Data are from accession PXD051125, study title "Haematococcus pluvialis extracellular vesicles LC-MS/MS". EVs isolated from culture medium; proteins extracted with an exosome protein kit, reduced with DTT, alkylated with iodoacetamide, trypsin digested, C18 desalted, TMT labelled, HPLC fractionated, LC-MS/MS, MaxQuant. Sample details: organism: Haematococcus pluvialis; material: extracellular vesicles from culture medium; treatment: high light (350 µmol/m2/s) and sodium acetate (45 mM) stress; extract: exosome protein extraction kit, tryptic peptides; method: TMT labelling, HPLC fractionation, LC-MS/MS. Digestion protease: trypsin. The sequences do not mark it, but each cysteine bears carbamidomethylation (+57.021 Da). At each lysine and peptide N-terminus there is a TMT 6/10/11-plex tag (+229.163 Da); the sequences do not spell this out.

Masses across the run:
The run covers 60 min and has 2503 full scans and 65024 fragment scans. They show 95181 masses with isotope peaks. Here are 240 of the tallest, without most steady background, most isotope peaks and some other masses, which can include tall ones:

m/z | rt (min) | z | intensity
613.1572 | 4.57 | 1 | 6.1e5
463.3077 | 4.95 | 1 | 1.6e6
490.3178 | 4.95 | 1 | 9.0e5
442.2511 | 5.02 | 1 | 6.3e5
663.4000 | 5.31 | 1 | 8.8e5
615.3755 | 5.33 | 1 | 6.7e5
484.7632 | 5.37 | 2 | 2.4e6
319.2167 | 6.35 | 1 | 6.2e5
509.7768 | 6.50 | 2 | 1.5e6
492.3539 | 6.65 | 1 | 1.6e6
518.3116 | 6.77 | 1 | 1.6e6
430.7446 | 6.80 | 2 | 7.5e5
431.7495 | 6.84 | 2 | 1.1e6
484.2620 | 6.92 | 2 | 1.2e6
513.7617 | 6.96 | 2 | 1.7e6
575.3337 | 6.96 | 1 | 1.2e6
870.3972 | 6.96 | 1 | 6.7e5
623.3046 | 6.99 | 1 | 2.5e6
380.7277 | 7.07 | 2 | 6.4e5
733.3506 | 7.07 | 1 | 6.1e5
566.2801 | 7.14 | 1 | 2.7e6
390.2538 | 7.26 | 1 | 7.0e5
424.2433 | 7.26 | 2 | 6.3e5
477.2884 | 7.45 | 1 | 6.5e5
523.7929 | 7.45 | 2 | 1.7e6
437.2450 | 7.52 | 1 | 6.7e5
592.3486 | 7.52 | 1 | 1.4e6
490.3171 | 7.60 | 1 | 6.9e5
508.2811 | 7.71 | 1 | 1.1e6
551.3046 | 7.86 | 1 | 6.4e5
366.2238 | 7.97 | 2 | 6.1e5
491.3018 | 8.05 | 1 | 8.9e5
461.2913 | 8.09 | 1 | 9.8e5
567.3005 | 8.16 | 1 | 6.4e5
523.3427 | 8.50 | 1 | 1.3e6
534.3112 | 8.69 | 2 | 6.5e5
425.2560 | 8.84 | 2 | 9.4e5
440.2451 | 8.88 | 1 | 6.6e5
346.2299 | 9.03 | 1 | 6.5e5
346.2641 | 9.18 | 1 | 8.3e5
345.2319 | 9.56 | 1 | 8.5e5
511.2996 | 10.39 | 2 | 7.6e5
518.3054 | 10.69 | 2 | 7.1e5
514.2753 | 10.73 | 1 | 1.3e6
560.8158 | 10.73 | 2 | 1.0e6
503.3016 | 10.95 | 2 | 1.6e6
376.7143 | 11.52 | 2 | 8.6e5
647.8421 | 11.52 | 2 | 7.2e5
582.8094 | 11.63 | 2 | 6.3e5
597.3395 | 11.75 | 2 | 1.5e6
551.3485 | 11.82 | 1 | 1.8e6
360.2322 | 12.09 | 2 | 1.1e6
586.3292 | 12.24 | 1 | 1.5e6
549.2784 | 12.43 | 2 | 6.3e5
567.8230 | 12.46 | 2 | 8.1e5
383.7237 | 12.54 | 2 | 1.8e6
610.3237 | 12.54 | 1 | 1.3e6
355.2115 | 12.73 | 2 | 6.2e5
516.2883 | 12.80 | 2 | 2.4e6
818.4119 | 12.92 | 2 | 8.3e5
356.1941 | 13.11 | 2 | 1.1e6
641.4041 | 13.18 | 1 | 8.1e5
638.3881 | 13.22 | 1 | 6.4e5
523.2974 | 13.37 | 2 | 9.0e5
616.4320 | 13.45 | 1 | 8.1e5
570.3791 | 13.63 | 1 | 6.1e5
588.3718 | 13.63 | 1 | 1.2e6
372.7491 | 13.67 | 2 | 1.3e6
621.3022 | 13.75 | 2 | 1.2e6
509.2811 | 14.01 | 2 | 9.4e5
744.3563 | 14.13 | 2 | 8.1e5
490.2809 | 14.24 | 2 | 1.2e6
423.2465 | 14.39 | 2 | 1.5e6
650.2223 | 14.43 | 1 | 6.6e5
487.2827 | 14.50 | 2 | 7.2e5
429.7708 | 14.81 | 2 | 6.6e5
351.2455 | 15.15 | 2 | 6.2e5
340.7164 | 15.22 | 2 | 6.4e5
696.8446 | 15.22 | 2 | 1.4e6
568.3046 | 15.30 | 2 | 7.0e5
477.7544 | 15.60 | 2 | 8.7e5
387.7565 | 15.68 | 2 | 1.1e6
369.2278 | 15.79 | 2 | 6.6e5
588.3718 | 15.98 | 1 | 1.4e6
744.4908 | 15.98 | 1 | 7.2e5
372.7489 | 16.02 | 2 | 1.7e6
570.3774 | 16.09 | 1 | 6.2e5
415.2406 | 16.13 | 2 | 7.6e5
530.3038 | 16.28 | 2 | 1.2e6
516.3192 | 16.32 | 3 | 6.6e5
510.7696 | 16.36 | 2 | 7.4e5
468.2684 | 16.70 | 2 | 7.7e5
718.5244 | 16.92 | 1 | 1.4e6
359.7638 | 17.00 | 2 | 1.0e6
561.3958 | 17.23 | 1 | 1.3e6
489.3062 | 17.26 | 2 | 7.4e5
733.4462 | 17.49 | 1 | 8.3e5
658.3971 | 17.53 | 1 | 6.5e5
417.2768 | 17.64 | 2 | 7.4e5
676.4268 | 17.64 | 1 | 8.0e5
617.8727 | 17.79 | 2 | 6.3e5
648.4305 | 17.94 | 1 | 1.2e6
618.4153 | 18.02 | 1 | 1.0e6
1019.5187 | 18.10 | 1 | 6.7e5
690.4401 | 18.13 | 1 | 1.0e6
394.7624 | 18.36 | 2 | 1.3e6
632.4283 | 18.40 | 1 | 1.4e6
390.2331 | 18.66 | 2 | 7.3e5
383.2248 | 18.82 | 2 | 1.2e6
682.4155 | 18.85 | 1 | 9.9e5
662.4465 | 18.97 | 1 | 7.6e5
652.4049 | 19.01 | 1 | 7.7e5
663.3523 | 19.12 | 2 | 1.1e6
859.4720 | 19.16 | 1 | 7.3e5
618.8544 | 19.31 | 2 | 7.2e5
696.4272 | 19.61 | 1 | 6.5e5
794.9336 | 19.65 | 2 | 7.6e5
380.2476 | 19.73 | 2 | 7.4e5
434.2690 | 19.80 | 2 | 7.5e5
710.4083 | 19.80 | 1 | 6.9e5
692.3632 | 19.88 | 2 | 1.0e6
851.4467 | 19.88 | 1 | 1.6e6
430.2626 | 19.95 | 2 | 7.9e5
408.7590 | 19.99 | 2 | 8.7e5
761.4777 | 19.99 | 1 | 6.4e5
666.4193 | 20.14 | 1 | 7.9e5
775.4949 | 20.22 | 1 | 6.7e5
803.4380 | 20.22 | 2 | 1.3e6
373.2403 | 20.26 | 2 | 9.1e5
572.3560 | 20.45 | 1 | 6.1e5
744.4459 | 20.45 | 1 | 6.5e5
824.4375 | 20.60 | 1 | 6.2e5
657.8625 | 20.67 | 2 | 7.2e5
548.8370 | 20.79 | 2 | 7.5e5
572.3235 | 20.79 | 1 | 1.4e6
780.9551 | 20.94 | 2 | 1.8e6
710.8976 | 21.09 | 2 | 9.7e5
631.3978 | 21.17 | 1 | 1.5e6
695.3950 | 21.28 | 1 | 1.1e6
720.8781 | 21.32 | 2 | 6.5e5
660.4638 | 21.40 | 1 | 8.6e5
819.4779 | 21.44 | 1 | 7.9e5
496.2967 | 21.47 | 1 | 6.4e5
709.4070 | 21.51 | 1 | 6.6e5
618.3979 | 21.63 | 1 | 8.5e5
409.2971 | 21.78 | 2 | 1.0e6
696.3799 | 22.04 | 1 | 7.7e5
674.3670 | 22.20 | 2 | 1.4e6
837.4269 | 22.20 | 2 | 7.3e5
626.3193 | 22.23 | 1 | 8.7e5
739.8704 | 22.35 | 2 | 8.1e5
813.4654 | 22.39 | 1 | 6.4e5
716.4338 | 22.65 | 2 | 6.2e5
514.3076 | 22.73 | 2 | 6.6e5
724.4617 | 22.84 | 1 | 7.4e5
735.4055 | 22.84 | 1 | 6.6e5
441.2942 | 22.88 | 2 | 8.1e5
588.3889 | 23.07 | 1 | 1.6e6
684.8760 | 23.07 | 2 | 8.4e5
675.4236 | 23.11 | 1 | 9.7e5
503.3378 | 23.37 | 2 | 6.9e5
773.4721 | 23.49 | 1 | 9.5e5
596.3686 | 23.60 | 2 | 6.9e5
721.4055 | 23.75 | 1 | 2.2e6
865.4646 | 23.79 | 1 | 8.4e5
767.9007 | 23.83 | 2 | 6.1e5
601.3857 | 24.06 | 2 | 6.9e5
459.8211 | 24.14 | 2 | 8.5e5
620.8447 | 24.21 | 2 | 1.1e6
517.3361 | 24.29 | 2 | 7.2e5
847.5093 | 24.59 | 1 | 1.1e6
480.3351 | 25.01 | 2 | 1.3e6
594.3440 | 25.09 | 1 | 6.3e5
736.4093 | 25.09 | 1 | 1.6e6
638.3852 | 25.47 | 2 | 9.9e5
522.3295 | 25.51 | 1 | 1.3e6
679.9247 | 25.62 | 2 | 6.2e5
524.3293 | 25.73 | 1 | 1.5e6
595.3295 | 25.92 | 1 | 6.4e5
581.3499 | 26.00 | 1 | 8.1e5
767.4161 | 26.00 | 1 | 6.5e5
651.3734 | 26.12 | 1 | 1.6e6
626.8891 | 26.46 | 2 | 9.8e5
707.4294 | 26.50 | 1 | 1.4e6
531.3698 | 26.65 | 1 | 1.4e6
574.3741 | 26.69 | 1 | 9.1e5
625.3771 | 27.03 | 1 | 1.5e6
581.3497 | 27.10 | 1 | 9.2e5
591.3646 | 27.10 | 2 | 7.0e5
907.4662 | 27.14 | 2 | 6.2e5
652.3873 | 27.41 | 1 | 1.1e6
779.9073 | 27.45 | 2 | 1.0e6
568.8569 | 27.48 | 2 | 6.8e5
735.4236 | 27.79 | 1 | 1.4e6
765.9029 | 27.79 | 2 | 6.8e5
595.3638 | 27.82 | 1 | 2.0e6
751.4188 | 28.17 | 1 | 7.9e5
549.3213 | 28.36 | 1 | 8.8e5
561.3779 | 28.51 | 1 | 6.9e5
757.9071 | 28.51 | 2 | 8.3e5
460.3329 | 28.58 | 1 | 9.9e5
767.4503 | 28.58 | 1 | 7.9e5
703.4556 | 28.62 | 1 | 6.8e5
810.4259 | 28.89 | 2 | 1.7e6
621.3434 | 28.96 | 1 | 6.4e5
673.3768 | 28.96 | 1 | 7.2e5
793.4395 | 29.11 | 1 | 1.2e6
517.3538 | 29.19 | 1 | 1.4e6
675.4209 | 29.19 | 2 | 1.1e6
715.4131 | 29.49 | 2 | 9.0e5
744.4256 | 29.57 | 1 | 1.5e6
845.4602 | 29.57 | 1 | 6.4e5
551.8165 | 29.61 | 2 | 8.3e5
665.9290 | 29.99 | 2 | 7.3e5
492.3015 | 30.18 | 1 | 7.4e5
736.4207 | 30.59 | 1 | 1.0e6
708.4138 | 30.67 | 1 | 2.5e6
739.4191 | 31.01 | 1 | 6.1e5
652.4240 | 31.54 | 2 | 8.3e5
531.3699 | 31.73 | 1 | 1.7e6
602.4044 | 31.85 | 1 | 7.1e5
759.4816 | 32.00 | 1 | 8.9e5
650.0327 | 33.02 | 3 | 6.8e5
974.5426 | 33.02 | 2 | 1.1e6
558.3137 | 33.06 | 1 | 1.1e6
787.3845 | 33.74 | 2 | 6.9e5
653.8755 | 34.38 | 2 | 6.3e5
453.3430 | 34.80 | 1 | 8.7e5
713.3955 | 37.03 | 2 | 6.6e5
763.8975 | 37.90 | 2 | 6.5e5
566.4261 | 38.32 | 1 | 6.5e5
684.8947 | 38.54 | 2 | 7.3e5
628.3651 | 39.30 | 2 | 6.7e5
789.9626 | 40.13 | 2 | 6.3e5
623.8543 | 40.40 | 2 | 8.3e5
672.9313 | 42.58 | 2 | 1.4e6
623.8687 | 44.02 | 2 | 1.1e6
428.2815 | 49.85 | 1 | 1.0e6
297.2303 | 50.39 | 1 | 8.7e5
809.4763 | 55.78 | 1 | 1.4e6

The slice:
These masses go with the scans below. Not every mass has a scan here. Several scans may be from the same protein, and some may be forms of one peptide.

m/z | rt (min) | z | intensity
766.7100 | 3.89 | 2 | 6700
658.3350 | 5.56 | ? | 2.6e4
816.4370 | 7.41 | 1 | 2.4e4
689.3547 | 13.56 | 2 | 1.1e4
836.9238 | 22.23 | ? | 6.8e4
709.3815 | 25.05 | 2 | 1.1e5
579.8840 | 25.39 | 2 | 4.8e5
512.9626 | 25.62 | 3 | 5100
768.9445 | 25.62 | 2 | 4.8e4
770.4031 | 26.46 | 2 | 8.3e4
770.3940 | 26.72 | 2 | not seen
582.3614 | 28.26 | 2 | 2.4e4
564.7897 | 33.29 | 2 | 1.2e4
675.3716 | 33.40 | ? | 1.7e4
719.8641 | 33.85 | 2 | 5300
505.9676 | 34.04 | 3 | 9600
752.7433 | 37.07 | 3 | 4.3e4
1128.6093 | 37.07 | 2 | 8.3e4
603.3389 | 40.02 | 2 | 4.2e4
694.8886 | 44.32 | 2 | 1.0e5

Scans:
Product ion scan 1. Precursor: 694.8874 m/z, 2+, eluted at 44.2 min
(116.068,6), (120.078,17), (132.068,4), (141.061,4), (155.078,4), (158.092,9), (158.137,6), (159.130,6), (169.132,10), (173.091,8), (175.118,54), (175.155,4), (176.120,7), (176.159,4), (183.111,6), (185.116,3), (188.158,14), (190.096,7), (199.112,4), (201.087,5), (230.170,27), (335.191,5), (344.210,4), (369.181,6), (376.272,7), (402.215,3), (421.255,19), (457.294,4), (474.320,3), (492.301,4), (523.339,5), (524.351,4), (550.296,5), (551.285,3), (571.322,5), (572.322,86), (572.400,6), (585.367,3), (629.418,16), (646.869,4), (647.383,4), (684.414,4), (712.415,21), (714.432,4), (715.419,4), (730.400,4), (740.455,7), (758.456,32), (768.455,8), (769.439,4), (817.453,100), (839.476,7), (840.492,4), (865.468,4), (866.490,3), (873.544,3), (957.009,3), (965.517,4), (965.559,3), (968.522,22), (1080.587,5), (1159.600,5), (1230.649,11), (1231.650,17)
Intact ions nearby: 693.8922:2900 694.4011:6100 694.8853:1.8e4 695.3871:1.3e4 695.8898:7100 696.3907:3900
Peak labels: 817.453 = y7; 572.322 = b4; 175.118 = y1; 230.170 = intact tag; 968.522 = b8; 421.255 = y3; 120.078 = imm. F; 158.092 = y1-NH3; 173.091 = internal AE-CO; 176.120 = y1 M+1; 839.476 = b7; 201.087 = internal AE; 550.296 = y4; 457.294 = b3; 344.210 = b2
Sequence: GGLDPVAEVFR, very strong

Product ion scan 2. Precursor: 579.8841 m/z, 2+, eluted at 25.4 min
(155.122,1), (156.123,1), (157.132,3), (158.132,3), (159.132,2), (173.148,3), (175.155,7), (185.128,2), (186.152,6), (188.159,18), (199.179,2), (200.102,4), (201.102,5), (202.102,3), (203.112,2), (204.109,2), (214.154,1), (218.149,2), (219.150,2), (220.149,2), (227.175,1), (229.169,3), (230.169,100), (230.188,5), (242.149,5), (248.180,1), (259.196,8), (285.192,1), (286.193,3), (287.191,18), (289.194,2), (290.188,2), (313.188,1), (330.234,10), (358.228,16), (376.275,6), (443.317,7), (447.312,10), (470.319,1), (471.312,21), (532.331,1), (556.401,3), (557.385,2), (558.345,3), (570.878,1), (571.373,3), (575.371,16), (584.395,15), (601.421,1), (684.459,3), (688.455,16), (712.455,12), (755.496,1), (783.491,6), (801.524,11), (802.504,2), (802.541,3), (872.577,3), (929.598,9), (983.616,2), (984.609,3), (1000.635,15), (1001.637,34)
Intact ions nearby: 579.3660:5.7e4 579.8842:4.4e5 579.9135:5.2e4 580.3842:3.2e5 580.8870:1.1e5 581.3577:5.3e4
Peak labels: 230.169 = intact tag; 471.312 = b3; 287.191 = b1; 688.455 = y4; 575.371 = y3; 358.228 = b2; 584.395 = b4; 712.455 = b5; 447.312 = y2; 330.234 = a2; 259.196 = a1; 443.317 = a3; 376.275 = y1; 783.491 = b6; 872.577 = y6; 571.373 = precursor-NH3^2+; 684.459 = a5; 558.345 = y3-NH3; 556.401 = a4; 570.878 = precursor-H2O^2+; 755.496 = a6; 313.188 = internal IQA
Sequence: GAIIQAK, strong

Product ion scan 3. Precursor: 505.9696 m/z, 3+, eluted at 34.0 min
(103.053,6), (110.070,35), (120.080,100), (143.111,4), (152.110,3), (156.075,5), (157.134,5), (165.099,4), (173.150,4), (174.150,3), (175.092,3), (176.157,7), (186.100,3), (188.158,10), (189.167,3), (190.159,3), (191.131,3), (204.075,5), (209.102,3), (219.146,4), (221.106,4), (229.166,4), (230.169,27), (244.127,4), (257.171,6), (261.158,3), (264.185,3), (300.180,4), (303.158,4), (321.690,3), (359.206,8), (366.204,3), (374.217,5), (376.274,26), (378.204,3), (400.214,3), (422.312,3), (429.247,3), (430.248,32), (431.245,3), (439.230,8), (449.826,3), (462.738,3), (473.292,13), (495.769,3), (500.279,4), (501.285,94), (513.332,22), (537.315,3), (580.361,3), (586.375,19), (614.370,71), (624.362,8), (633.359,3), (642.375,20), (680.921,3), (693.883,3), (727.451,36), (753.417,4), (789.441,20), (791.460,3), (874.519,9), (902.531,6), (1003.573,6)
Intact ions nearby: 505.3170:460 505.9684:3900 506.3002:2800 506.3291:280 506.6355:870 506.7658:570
Peak labels: 120.080 = imm. F; 501.285 = b3; 614.370 = b4; 727.451 = b5; 110.070 = imm. H; 430.248 = b2; 230.169 = intact tag; 376.274 = y1; 513.332 = y2; 642.375 = y3; 789.441 = y4; 586.375 = a4; 473.292 = a3; 874.519 = b6; 624.362 = y3-H2O; 257.171 = y2^2+; 1003.573 = b7; 902.531 = y5; 261.158 = internal LF; 321.690 = y3^2+
Sequence: EAAILFEHK, very strong

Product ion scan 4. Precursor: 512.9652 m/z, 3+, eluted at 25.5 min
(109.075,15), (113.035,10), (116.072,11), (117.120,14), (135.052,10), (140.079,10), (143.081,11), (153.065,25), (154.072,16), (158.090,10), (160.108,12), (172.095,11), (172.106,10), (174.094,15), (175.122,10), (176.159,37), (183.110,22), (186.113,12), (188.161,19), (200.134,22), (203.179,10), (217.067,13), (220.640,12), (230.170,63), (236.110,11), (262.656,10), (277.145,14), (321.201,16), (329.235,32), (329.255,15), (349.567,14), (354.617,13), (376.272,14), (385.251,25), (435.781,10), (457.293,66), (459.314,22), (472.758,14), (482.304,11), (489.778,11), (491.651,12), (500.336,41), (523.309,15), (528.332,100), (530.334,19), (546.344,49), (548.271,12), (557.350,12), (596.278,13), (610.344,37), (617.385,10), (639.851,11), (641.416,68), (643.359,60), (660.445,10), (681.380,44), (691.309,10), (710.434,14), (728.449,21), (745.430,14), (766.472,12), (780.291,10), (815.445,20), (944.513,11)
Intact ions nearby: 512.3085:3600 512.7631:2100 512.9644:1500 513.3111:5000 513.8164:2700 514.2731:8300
Peak labels: 528.332 = b3; 641.416 = b4; 457.293 = b2; 230.170 = intact tag; 546.344 = y3-CH4SO; 681.380 = y4; 500.336 = a3; 610.344 = y3; 329.235 = b1; 459.314 = y2-CH4SO; 728.449 = b5; 523.309 = y2; 376.272 = y1; 710.434 = b5-H2O
Sequence: VQALSQASM(ox)K, very strong

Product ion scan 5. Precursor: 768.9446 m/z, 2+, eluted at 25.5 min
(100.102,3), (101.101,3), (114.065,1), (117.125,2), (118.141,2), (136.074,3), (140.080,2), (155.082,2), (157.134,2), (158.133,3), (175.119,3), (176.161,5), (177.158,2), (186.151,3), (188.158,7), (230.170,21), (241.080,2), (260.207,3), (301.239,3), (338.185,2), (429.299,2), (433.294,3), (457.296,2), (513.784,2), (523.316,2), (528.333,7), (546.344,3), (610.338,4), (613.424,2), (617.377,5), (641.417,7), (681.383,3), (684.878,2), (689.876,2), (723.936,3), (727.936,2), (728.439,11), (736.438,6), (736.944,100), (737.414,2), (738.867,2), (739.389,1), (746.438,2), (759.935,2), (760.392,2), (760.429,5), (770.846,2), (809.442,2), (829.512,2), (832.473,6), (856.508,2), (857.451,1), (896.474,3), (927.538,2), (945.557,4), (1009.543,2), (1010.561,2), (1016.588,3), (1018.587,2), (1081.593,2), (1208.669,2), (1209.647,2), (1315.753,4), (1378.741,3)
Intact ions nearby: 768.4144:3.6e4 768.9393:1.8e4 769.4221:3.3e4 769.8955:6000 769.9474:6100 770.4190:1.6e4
Same neutral mass as scan 4, at another charge and at about the same time. Recurring here: scan 4's b2, b3, b4, b5, y2, y3 and y4.
Peak labels: 736.944 = precursor-CH4SO^2+; 230.170 = intact tag; 728.439 = b5; 641.417 = b4; 528.333 = b3; 832.473 = y6-CH4SO; 760.429 = precursor-NH3^2+; 617.377 = y4-CH4SO; 945.557 = y7-CH4SO; 610.338 = y3; 681.383 = y4; 896.474 = y6; 1016.588 = y8-CH4SO; 301.239 = a1; 546.344 = y3-CH4SO; 927.538 = b7; 759.935 = precursor-H2O^2+; 1208.669 = y9; 809.442 = y5; 856.508 = b6; 457.296 = b2; 523.316 = y2; 429.299 = a2; 613.424 = a4; 1009.543 = y7
Sequence: VQALSQASM(ox)K, very strong

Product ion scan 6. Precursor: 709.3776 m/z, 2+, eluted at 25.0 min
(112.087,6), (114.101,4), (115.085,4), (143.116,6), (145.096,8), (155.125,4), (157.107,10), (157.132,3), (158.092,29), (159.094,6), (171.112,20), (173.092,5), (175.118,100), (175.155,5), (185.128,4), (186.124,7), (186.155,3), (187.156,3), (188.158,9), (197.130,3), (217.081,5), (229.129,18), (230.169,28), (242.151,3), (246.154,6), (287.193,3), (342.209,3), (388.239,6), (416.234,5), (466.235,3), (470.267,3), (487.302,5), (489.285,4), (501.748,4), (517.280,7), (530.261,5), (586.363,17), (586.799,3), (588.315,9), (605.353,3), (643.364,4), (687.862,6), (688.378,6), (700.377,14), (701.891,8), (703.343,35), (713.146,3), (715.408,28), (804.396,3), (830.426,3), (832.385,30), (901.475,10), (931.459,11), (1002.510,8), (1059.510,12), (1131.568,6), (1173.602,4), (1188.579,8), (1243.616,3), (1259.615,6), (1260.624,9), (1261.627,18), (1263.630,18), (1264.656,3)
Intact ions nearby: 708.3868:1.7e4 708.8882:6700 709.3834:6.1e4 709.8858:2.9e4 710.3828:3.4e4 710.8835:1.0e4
Peak labels: 175.118 = y1; 703.343 = b5; 832.385 = b6; 158.092 = y1-NH3; 715.408 = y7; 230.169 = intact tag; 171.112 = internal VA; 229.129 = y2-NH3; 586.363 = y6; 700.377 = precursor-H2O^2+; 1059.510 = b9; 931.459 = b7; 901.475 = y9; 157.107 = y1-H2O; 588.315 = b4; 145.096 = internal TA-CO; 1002.510 = b8; 517.280 = b3; 388.239 = a2; 159.094 = y1-NH3 M+1; 246.154 = y2; 1131.568 = y11; 143.116 = internal VA-CO; 112.087 = imm. R-NH3; 487.302 = y5; 173.092 = internal TA; 416.234 = b2; 185.128 = internal LA; 489.285 = a3; 470.267 = y5-NH3; 287.193 = b1; 242.151 = internal AGL; 1243.616 = b11; 157.132 = internal LA-CO; 830.426 = y8; 804.396 = a6; 342.209 = y3-NH3
Sequence: GETADEVAGLAR, very strong

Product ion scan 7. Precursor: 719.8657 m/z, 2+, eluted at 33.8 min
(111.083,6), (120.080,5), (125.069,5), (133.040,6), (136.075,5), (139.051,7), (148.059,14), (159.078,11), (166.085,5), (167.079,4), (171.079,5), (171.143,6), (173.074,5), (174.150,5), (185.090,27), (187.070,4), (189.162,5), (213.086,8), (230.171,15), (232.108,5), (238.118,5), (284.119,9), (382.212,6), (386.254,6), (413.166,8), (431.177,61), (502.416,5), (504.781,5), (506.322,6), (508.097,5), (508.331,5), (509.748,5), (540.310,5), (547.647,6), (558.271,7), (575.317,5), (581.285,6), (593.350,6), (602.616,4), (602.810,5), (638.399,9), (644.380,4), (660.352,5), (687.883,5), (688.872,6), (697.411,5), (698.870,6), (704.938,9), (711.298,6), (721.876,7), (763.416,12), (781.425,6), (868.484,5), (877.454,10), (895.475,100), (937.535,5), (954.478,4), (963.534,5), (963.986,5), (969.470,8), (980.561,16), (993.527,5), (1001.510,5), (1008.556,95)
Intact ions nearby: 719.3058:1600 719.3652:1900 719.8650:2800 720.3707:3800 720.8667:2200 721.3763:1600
Peak labels: 895.475 = b6; 1008.556 = b7; 431.177 = y4; 980.561 = a7; 230.171 = intact tag; 148.059 = y1; 763.416 = b5-H2O; 159.078 = internal DA-CO; 877.454 = b6-H2O; 213.086 = internal PD; 413.166 = y4-H2O; 781.425 = b5; 506.322 = b2; 593.350 = b3; 136.075 = imm. Y; 187.070 = internal DA
Sequence: IYSTSNIPDAE, very strong

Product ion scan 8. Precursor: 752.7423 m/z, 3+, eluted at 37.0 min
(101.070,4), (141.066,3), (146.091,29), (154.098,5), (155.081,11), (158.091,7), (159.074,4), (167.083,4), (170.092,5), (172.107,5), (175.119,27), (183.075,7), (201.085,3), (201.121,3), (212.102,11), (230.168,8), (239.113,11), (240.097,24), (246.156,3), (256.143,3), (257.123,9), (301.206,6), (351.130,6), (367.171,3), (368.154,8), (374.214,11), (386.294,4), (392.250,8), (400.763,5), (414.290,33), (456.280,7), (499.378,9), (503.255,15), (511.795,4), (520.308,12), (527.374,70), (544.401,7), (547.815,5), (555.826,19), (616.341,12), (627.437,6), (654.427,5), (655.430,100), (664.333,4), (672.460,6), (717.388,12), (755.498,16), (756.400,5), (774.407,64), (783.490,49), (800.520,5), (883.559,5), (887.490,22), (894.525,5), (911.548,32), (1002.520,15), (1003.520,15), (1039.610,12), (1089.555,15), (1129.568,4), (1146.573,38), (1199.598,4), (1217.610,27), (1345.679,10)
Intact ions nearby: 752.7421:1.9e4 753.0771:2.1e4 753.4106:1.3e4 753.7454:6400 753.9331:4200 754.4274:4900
Peak labels: 655.430 = b4; 527.374 = b3; 774.407 = y8; 783.490 = b5; 1146.573 = y12; 414.290 = b2; 911.548 = b6; 175.119 = y1; 1217.610 = y13; 887.490 = y9; 755.498 = a5; 1089.555 = y11; 503.255 = y5; 1002.520 = y10; 1003.520 = y10 M+1; 1039.610 = b7; 616.341 = y6; 717.388 = y7; 374.214 = y4; 1345.679 = y14; 257.123 = internal QQ; 499.378 = a3; 230.168 = intact tag; 158.091 = y1-NH3; 627.437 = a4; 301.206 = b1; 883.559 = a6; 756.400 = y8-H2O; 894.525 = b6-NH3; 664.333 = y14-H2O^2+; 386.294 = a2; 1199.598 = y13-H2O; 101.070 = imm. Q; 246.156 = y2
Sequence: ALLQQQQAGSDLGTLEGAAR, very strong

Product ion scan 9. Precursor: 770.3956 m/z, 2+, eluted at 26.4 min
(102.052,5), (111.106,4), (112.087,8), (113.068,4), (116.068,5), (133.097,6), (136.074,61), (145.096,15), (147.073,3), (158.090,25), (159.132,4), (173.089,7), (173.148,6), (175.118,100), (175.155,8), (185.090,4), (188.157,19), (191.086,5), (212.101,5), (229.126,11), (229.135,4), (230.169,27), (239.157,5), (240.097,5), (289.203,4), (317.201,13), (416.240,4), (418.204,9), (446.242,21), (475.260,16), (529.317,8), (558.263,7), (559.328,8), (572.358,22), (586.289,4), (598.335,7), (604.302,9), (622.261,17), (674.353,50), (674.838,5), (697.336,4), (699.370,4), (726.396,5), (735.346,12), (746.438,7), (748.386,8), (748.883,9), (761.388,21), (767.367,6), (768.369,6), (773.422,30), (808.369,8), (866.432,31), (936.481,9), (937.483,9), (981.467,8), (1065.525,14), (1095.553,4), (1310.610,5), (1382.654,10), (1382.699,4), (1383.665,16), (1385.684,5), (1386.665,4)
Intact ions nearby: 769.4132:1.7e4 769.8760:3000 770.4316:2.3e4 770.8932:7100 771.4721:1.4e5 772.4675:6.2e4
Peak labels: 175.118 = y1; 136.074 = imm. Y; 674.353 = b4; 866.432 = y7; 773.422 = b5; 230.169 = intact tag; 158.090 = y1-NH3; 446.242 = b2; 761.388 = precursor-H2O^2+; 475.260 = y4; 1065.525 = b7; 317.201 = b1; 229.126 = y2-NH3; 604.302 = y5; 937.483 = b6 M+1; 936.481 = b6; 981.467 = y8; 559.328 = b3; 112.087 = imm. R-NH3; 767.367 = y6; 289.203 = a1; 586.289 = y5-H2O
Sequence: SELDVYEQTAR, very strong

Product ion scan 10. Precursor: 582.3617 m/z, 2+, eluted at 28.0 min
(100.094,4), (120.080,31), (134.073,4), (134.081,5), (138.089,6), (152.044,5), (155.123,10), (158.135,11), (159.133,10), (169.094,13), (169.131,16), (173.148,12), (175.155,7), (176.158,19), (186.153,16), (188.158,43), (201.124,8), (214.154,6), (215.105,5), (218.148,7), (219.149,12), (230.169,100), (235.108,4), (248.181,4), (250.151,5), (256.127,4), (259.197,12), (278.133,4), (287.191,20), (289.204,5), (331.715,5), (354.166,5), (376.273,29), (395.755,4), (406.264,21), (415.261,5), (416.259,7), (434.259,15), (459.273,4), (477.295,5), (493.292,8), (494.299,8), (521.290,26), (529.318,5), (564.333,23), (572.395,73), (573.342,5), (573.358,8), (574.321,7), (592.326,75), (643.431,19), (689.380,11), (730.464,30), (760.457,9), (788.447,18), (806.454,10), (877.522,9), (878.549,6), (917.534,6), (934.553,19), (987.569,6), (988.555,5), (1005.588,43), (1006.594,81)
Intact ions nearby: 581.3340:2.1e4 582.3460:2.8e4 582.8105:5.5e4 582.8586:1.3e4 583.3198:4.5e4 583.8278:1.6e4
Peak labels: 230.169 = intact tag; 592.326 = b4; 572.395 = y3; 120.080 = imm. F; 730.464 = y5; 376.273 = y1; 521.290 = b3; 564.333 = a4; 406.264 = a2; 287.191 = b1; 643.431 = y4; 788.447 = b6; 434.259 = b2; 259.197 = a1; 689.380 = b5; 760.457 = a6; 573.358 = precursor-H2O^2+; 493.292 = a3; 574.321 = b4-H2O; 235.108 = internal FS; 256.127 = internal SAP
Sequence: GFSAPVK, very strong

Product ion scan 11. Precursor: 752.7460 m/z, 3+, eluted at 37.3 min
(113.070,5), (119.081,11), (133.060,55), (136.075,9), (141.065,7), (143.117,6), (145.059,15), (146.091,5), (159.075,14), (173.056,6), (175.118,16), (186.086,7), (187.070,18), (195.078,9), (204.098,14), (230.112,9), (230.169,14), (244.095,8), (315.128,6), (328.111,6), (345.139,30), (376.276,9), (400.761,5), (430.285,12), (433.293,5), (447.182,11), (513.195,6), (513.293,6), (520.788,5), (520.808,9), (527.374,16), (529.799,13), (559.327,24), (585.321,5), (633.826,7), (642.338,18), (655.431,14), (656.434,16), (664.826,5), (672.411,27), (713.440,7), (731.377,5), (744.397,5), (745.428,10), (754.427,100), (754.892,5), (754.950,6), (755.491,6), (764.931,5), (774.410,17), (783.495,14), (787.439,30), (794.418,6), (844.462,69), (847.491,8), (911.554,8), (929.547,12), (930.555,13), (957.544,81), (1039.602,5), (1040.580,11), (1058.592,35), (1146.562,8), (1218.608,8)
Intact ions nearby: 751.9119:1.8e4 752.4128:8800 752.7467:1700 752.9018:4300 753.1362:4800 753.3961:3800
Same precursor as scan 8 and at about the same time. The peaks in common include scan 8's b3, b4, b5, b6, b7, y1, y8 and y12.
Peak labels: 774.410 = y8; 527.374 = b3; 175.118 = y1; 783.495 = b5; 230.169 = intact tag; 655.431 = b4; 1146.562 = y12; 911.554 = b6; 755.491 = a5; 1039.602 = b7; 664.826 = y14-NH3^2+
Sequence: ALLQQQQAGSDLGTLEGAAR, strong

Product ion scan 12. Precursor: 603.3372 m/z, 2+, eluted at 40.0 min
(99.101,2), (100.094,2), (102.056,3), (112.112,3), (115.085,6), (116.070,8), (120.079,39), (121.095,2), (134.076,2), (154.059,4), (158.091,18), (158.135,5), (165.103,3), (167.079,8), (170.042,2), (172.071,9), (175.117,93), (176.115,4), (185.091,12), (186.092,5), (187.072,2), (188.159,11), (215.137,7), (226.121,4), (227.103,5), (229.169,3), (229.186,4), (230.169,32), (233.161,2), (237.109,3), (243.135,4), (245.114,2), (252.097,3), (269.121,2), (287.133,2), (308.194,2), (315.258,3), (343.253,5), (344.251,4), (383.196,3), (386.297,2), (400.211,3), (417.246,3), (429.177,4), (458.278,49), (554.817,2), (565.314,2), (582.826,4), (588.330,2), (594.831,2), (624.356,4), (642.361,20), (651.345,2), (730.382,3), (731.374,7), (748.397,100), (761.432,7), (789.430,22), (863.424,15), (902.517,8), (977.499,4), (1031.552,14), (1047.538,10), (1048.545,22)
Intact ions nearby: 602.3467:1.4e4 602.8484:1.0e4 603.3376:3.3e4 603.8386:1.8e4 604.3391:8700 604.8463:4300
Peak labels: 748.397 = y6; 175.117 = y1; 458.278 = b2; 120.079 = imm. F; 230.169 = intact tag; 789.430 = b5; 642.361 = b4; 158.091 = y1-NH3; 863.424 = y7; 1031.552 = b7; 185.091 = internal PS; 167.079 = internal PS-H2O; 902.517 = b6; 215.137 = internal LE-CO; 731.374 = y6-NH3; 761.432 = a5; 343.253 = b1; 624.356 = b4-H2O; 243.135 = internal LE; 102.056 = imm. E; 400.211 = y3-NH3; 417.246 = y3; 730.382 = y6-H2O; 315.258 = a1; 287.133 = y2-NH3; 651.345 = y5; 594.831 = precursor-NH3^2+
Sequence: LDPSFLER, strong

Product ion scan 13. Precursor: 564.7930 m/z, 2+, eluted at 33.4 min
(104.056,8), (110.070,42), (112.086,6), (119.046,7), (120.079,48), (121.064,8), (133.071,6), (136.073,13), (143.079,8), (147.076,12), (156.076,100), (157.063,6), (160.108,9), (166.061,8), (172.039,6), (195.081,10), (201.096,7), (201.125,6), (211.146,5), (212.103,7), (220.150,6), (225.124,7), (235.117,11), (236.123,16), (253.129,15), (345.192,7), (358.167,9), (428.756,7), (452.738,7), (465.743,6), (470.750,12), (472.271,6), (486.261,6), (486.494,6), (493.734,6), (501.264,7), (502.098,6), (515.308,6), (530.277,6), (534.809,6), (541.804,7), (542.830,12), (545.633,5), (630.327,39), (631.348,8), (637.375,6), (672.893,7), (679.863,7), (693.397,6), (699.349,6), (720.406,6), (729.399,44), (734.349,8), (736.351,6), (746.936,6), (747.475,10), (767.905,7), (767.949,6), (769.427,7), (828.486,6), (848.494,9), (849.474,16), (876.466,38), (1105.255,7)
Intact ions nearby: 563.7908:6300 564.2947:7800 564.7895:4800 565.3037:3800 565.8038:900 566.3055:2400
Peak labels: 156.076 = y1; 120.079 = imm. F; 729.399 = b5; 110.070 = imm. H; 630.327 = b4; 876.466 = b6; 253.129 = y2; 235.117 = y2-H2O; 515.308 = b3
Sequence: ADVDVFPH, strong

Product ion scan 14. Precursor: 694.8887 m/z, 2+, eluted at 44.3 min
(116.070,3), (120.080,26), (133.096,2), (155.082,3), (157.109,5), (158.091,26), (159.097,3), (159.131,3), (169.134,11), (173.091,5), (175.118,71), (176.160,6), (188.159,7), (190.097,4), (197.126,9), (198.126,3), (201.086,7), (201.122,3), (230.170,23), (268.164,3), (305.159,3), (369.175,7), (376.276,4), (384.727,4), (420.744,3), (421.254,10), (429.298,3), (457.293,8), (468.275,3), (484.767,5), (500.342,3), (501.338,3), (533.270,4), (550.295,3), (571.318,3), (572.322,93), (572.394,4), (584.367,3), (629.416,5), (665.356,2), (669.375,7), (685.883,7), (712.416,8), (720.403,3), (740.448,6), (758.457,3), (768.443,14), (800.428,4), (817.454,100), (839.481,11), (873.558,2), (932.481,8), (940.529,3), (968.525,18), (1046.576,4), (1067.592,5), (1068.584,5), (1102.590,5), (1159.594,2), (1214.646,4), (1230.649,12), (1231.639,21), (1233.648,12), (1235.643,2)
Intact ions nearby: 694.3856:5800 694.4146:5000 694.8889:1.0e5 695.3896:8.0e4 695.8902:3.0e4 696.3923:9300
The same precursor as scan 1 and at about the same time. The peaks in common include scan 1's b3, b4, b7, b8, y1, y3, y4 and y7.
Peak labels: 817.454 = y7; 572.322 = b4; 175.118 = y1; 158.091 = y1-NH3; 120.080 = imm. F; 230.170 = intact tag; 968.525 = b8; 768.443 = b6; 839.481 = b7; 169.134 = internal PV-CO; 421.254 = y3; 197.126 = internal PV; 457.293 = b3; 932.481 = y8; 669.375 = b5; 685.883 = precursor-H2O^2+; 201.086 = internal AE; 740.448 = a6; 157.109 = y1-H2O; 1102.590 = y10; 173.091 = internal AE-CO; 1067.592 = b9; 800.428 = y7-NH3; 533.270 = y4-NH3; 1214.646 = b10; 720.403 = y6; 159.097 = y1-NH3 M+1; 940.529 = a8; 268.164 = internal PVA; 305.159 = y2-NH3; 429.298 = a3; 550.295 = y4
Sequence: GGLDPVAEVFR, very strong

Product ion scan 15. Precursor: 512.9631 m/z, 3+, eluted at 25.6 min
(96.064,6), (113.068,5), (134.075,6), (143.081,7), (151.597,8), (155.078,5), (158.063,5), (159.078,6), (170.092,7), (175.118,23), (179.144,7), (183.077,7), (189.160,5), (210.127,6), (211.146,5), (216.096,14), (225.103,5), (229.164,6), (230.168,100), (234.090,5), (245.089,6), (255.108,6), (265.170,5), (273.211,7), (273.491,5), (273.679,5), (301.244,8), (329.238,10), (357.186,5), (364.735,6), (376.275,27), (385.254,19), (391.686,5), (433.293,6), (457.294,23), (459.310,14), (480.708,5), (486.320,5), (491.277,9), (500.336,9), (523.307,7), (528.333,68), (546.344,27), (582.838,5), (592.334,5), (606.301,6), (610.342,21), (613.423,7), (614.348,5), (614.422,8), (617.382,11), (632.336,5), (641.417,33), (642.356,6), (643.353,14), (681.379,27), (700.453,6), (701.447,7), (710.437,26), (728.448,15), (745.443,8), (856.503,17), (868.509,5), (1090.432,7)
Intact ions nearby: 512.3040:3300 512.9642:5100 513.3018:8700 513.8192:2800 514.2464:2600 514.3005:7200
The same precursor as scan 4 and at about the same time. Shared peaks include scan 4's b2, b3, b4, b5, y1, y2, y3 and y4.
Peak labels: 230.168 = intact tag; 528.333 = b3; 641.417 = b4; 681.379 = y4; 376.275 = y1; 546.344 = y3-CH4SO; 710.437 = b5-H2O; 457.294 = b2; 610.342 = y3; 856.503 = b6; 728.448 = b5; 459.310 = y2-CH4SO; 617.382 = y4-CH4SO; 329.238 = b1; 500.336 = a3; 745.443 = y5-CH4SO; 301.244 = a1; 523.307 = y2; 613.423 = a4; 700.453 = a5; 592.334 = y3-H2O
Sequence: VQALSQASM(ox)K, very strong

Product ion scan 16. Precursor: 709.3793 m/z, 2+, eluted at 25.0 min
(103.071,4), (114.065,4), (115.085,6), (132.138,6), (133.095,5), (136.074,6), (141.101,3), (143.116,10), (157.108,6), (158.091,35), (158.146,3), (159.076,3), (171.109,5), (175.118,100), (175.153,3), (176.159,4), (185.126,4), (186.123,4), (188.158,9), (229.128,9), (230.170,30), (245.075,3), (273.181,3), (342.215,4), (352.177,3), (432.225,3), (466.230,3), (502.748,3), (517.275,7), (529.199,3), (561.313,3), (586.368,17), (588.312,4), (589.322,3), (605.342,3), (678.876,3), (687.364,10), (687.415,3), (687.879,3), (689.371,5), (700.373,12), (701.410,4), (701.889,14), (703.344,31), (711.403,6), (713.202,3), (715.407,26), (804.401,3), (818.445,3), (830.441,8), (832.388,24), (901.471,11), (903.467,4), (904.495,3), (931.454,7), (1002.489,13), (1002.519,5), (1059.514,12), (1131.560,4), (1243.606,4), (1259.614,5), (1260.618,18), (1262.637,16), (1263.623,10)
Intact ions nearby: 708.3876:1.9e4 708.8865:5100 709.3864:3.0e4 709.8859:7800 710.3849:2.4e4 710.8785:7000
The same precursor as scan 6 and at about the same time. Shared peaks include that scan's b8, b9, y1, y6, y7, y8, y9 and y11.
Peak labels: 175.118 = y1; 158.091 = y1-NH3; 703.344 = b5; 230.170 = intact tag; 715.407 = y7; 832.388 = b6; 586.368 = y6; 1002.489 = b8; 700.373 = precursor-H2O^2+; 1059.514 = b9; 901.471 = y9; 229.128 = y2-NH3; 830.441 = y8; 517.275 = b3; 931.454 = b7; 157.108 = y1-H2O; 1002.519 = y10; 588.312 = b4; 342.215 = y3-NH3; 1131.560 = y11; 245.075 = internal DE
Sequence: GETADEVAGLAR, very strong

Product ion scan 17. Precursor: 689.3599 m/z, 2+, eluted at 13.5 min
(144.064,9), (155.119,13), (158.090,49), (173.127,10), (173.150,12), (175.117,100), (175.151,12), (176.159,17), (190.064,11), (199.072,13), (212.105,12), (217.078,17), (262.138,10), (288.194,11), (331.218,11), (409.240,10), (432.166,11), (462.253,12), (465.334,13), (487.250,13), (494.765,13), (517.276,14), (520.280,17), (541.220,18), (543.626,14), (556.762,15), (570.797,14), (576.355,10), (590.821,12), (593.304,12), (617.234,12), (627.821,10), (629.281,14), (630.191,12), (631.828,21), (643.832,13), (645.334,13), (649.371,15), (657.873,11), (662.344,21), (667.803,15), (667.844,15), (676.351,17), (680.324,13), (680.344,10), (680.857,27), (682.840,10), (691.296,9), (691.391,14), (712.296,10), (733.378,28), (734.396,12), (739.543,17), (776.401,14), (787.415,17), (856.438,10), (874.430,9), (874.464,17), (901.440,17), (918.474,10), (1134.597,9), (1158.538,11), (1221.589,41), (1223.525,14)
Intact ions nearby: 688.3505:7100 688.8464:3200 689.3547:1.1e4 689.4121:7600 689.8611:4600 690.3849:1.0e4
Peak labels: 175.117 = y1; 158.090 = y1-NH3; 733.378 = y7; 680.857 = precursor-NH3^2+; 662.344 = y6; 901.440 = y9-NH3; 787.415 = b6; 517.276 = b3; 487.250 = y4-NH3; 645.334 = b4; 331.218 = b1; 918.474 = y9; 856.438 = b7-H2O; 680.344 = precursor-H2O^2+; 874.430 = b7
Sequence: TEGQAASLSER, strong

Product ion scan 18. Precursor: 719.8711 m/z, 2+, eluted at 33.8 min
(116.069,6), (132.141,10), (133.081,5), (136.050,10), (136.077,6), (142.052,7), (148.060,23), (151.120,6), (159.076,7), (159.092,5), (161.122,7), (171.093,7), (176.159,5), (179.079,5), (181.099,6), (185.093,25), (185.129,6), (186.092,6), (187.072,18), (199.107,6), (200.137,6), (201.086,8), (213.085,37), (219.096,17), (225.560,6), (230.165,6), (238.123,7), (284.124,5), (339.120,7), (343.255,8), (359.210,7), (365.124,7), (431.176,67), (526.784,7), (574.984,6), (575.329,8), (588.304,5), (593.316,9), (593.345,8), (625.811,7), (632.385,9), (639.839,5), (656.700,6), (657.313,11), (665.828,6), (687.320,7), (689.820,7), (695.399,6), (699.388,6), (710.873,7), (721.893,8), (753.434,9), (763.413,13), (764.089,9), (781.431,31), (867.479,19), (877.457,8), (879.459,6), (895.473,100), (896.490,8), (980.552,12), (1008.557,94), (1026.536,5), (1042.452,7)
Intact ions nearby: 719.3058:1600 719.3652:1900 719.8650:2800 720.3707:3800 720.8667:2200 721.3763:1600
Same precursor as scan 7 and at about the same time. The peaks in common include scan 7's b3, b5, b6, b7, y1 and y4.
Peak labels: 895.473 = b6; 1008.557 = b7; 431.176 = y4; 213.085 = internal PD; 781.431 = b5; 185.093 = internal PD-CO; 148.060 = y1; 867.479 = a6; 187.072 = internal DA; 219.096 = y2; 763.413 = b5-H2O; 753.434 = a5; 877.457 = b6-H2O; 201.086 = y2-H2O; 593.345 = b3; 343.255 = b1; 575.329 = b3-H2O; 159.076 = internal DA-CO; 710.873 = precursor-H2O^2+; 136.077 = imm. Y; 284.124 = internal PDA
Sequence: IYSTSNIPDAE, strong

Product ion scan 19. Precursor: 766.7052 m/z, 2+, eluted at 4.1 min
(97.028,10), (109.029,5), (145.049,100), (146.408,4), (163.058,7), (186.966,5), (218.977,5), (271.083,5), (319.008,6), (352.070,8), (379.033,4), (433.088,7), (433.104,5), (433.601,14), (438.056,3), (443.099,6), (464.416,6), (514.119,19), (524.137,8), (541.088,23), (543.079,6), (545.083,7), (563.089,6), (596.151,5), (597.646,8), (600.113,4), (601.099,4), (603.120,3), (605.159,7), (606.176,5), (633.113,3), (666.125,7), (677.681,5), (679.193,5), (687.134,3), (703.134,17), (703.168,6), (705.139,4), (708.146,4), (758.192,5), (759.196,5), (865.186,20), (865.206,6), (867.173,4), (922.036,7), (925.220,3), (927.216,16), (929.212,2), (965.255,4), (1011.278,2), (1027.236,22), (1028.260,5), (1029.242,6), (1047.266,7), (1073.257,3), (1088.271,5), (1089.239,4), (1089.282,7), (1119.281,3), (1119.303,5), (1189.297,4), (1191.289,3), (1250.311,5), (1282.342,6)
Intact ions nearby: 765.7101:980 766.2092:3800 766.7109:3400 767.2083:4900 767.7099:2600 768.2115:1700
Peak labels: none made
Sequence: unknown

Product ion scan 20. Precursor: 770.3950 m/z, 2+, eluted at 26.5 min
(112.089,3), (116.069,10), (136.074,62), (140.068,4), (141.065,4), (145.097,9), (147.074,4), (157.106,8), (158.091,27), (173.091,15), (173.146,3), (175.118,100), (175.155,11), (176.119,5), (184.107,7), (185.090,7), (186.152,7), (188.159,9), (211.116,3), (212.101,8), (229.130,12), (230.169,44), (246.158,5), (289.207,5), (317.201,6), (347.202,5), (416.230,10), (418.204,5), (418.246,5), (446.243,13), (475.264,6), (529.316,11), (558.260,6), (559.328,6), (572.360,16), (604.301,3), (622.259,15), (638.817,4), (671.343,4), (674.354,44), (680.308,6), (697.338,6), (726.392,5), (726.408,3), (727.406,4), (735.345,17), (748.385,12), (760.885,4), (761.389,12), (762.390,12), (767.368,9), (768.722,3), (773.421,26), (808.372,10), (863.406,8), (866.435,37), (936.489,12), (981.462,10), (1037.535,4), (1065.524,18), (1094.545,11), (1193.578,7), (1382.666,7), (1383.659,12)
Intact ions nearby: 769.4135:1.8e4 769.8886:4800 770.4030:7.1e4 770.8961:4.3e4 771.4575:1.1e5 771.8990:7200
The same precursor as scan 9 and at about the same time. Recurring here: that scan's b6, b7, y1, y4, y5, y6, y7 and y8.
Peak labels: 175.118 = y1; 136.074 = imm. Y; 230.169 = intact tag; 674.354 = b4; 866.435 = y7; 158.091 = y1-NH3; 773.421 = b5; 1065.524 = b7; 173.091 = internal TA; 446.243 = b2; 229.130 = y2-NH3; 936.489 = b6; 761.389 = precursor-H2O^2+; 1094.545 = y9; 981.462 = y8; 767.368 = y6; 145.097 = internal TA-CO; 157.106 = y1-H2O; 1193.578 = b8; 317.201 = b1; 475.264 = y4; 559.328 = b3; 289.207 = a1; 347.202 = y3; 246.158 = y2; 418.246 = a2; 176.119 = y1 M+1; 1037.535 = a7; 604.301 = y5
Sequence: SELDVYEQTAR, very strong

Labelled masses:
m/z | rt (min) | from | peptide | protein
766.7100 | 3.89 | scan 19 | unassigned | -
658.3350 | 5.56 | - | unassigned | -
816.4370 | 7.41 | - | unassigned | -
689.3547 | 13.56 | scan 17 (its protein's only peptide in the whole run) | TEGQAASLSER | Uncharacterized protein (A0A699ZLN8) (rests on one peptide)
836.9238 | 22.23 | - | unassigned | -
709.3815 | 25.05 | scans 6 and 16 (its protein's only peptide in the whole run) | GETADEVAGLAR | Anthranilate phosphoribosyltransferase (A0A699YZX2) (rests on one peptide)
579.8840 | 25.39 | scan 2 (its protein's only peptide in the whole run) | GAIIQAK | Small ribosomal subunit protein uS5 (A0A699YYU2) (rests on one peptide)
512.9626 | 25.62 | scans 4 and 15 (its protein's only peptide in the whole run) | VQALSQASM(ox)K | Uncharacterized protein (A0A699ZQ33) (rests on one peptide)
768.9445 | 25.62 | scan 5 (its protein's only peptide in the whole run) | VQALSQASM(ox)K | Uncharacterized protein (A0A699ZQ33) (rests on one peptide)
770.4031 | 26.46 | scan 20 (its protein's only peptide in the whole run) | SELDVYEQTAR | Uncharacterized protein (A0A699ZVL3) (rests on one peptide)
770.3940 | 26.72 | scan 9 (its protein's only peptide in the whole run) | SELDVYEQTAR | Uncharacterized protein (A0A699ZVL3) (rests on one peptide)
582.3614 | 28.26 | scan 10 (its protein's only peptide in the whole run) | GFSAPVK | Uncharacterized protein (A0A699YWF1) (rests on one peptide)
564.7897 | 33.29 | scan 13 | ADVDVFPH | Ribosomal protein L10 (A0A699Z8G8)
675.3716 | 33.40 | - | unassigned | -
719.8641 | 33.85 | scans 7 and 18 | IYSTSNIPDAE | Ribosomal protein L10 (A0A699Z8G8)
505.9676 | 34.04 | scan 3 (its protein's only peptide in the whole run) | EAAILFEHK | EF-hand domain-containing protein (A0A699YQE0) (rests on one peptide)
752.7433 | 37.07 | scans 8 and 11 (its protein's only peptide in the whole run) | ALLQQQQAGSDLGTLEGAAR | Uncharacterized protein (A0A699ZWG0) (rests on one peptide)
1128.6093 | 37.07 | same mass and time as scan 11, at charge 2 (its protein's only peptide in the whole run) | ALLQQQQAGSDLGTLEGAAR | Uncharacterized protein (A0A699ZWG0) (rests on one peptide)
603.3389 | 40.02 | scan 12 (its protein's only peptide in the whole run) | LDPSFLER | PAS domain-containing protein (A0A699YIB0) (rests on one peptide)
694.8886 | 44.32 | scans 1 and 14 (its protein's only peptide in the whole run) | GGLDPVAEVFR | CULLIN_2 domain-containing protein (A0A699ZRN1) (rests on one peptide)

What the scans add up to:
- Scans 7, 13 and 18: 2 peptides of Ribosomal protein L10 (HaLaN_07400, A0A699Z8G8, Haematococcus lacustris). These scans cover residues 151-158 and 331-341 of its 341 residues.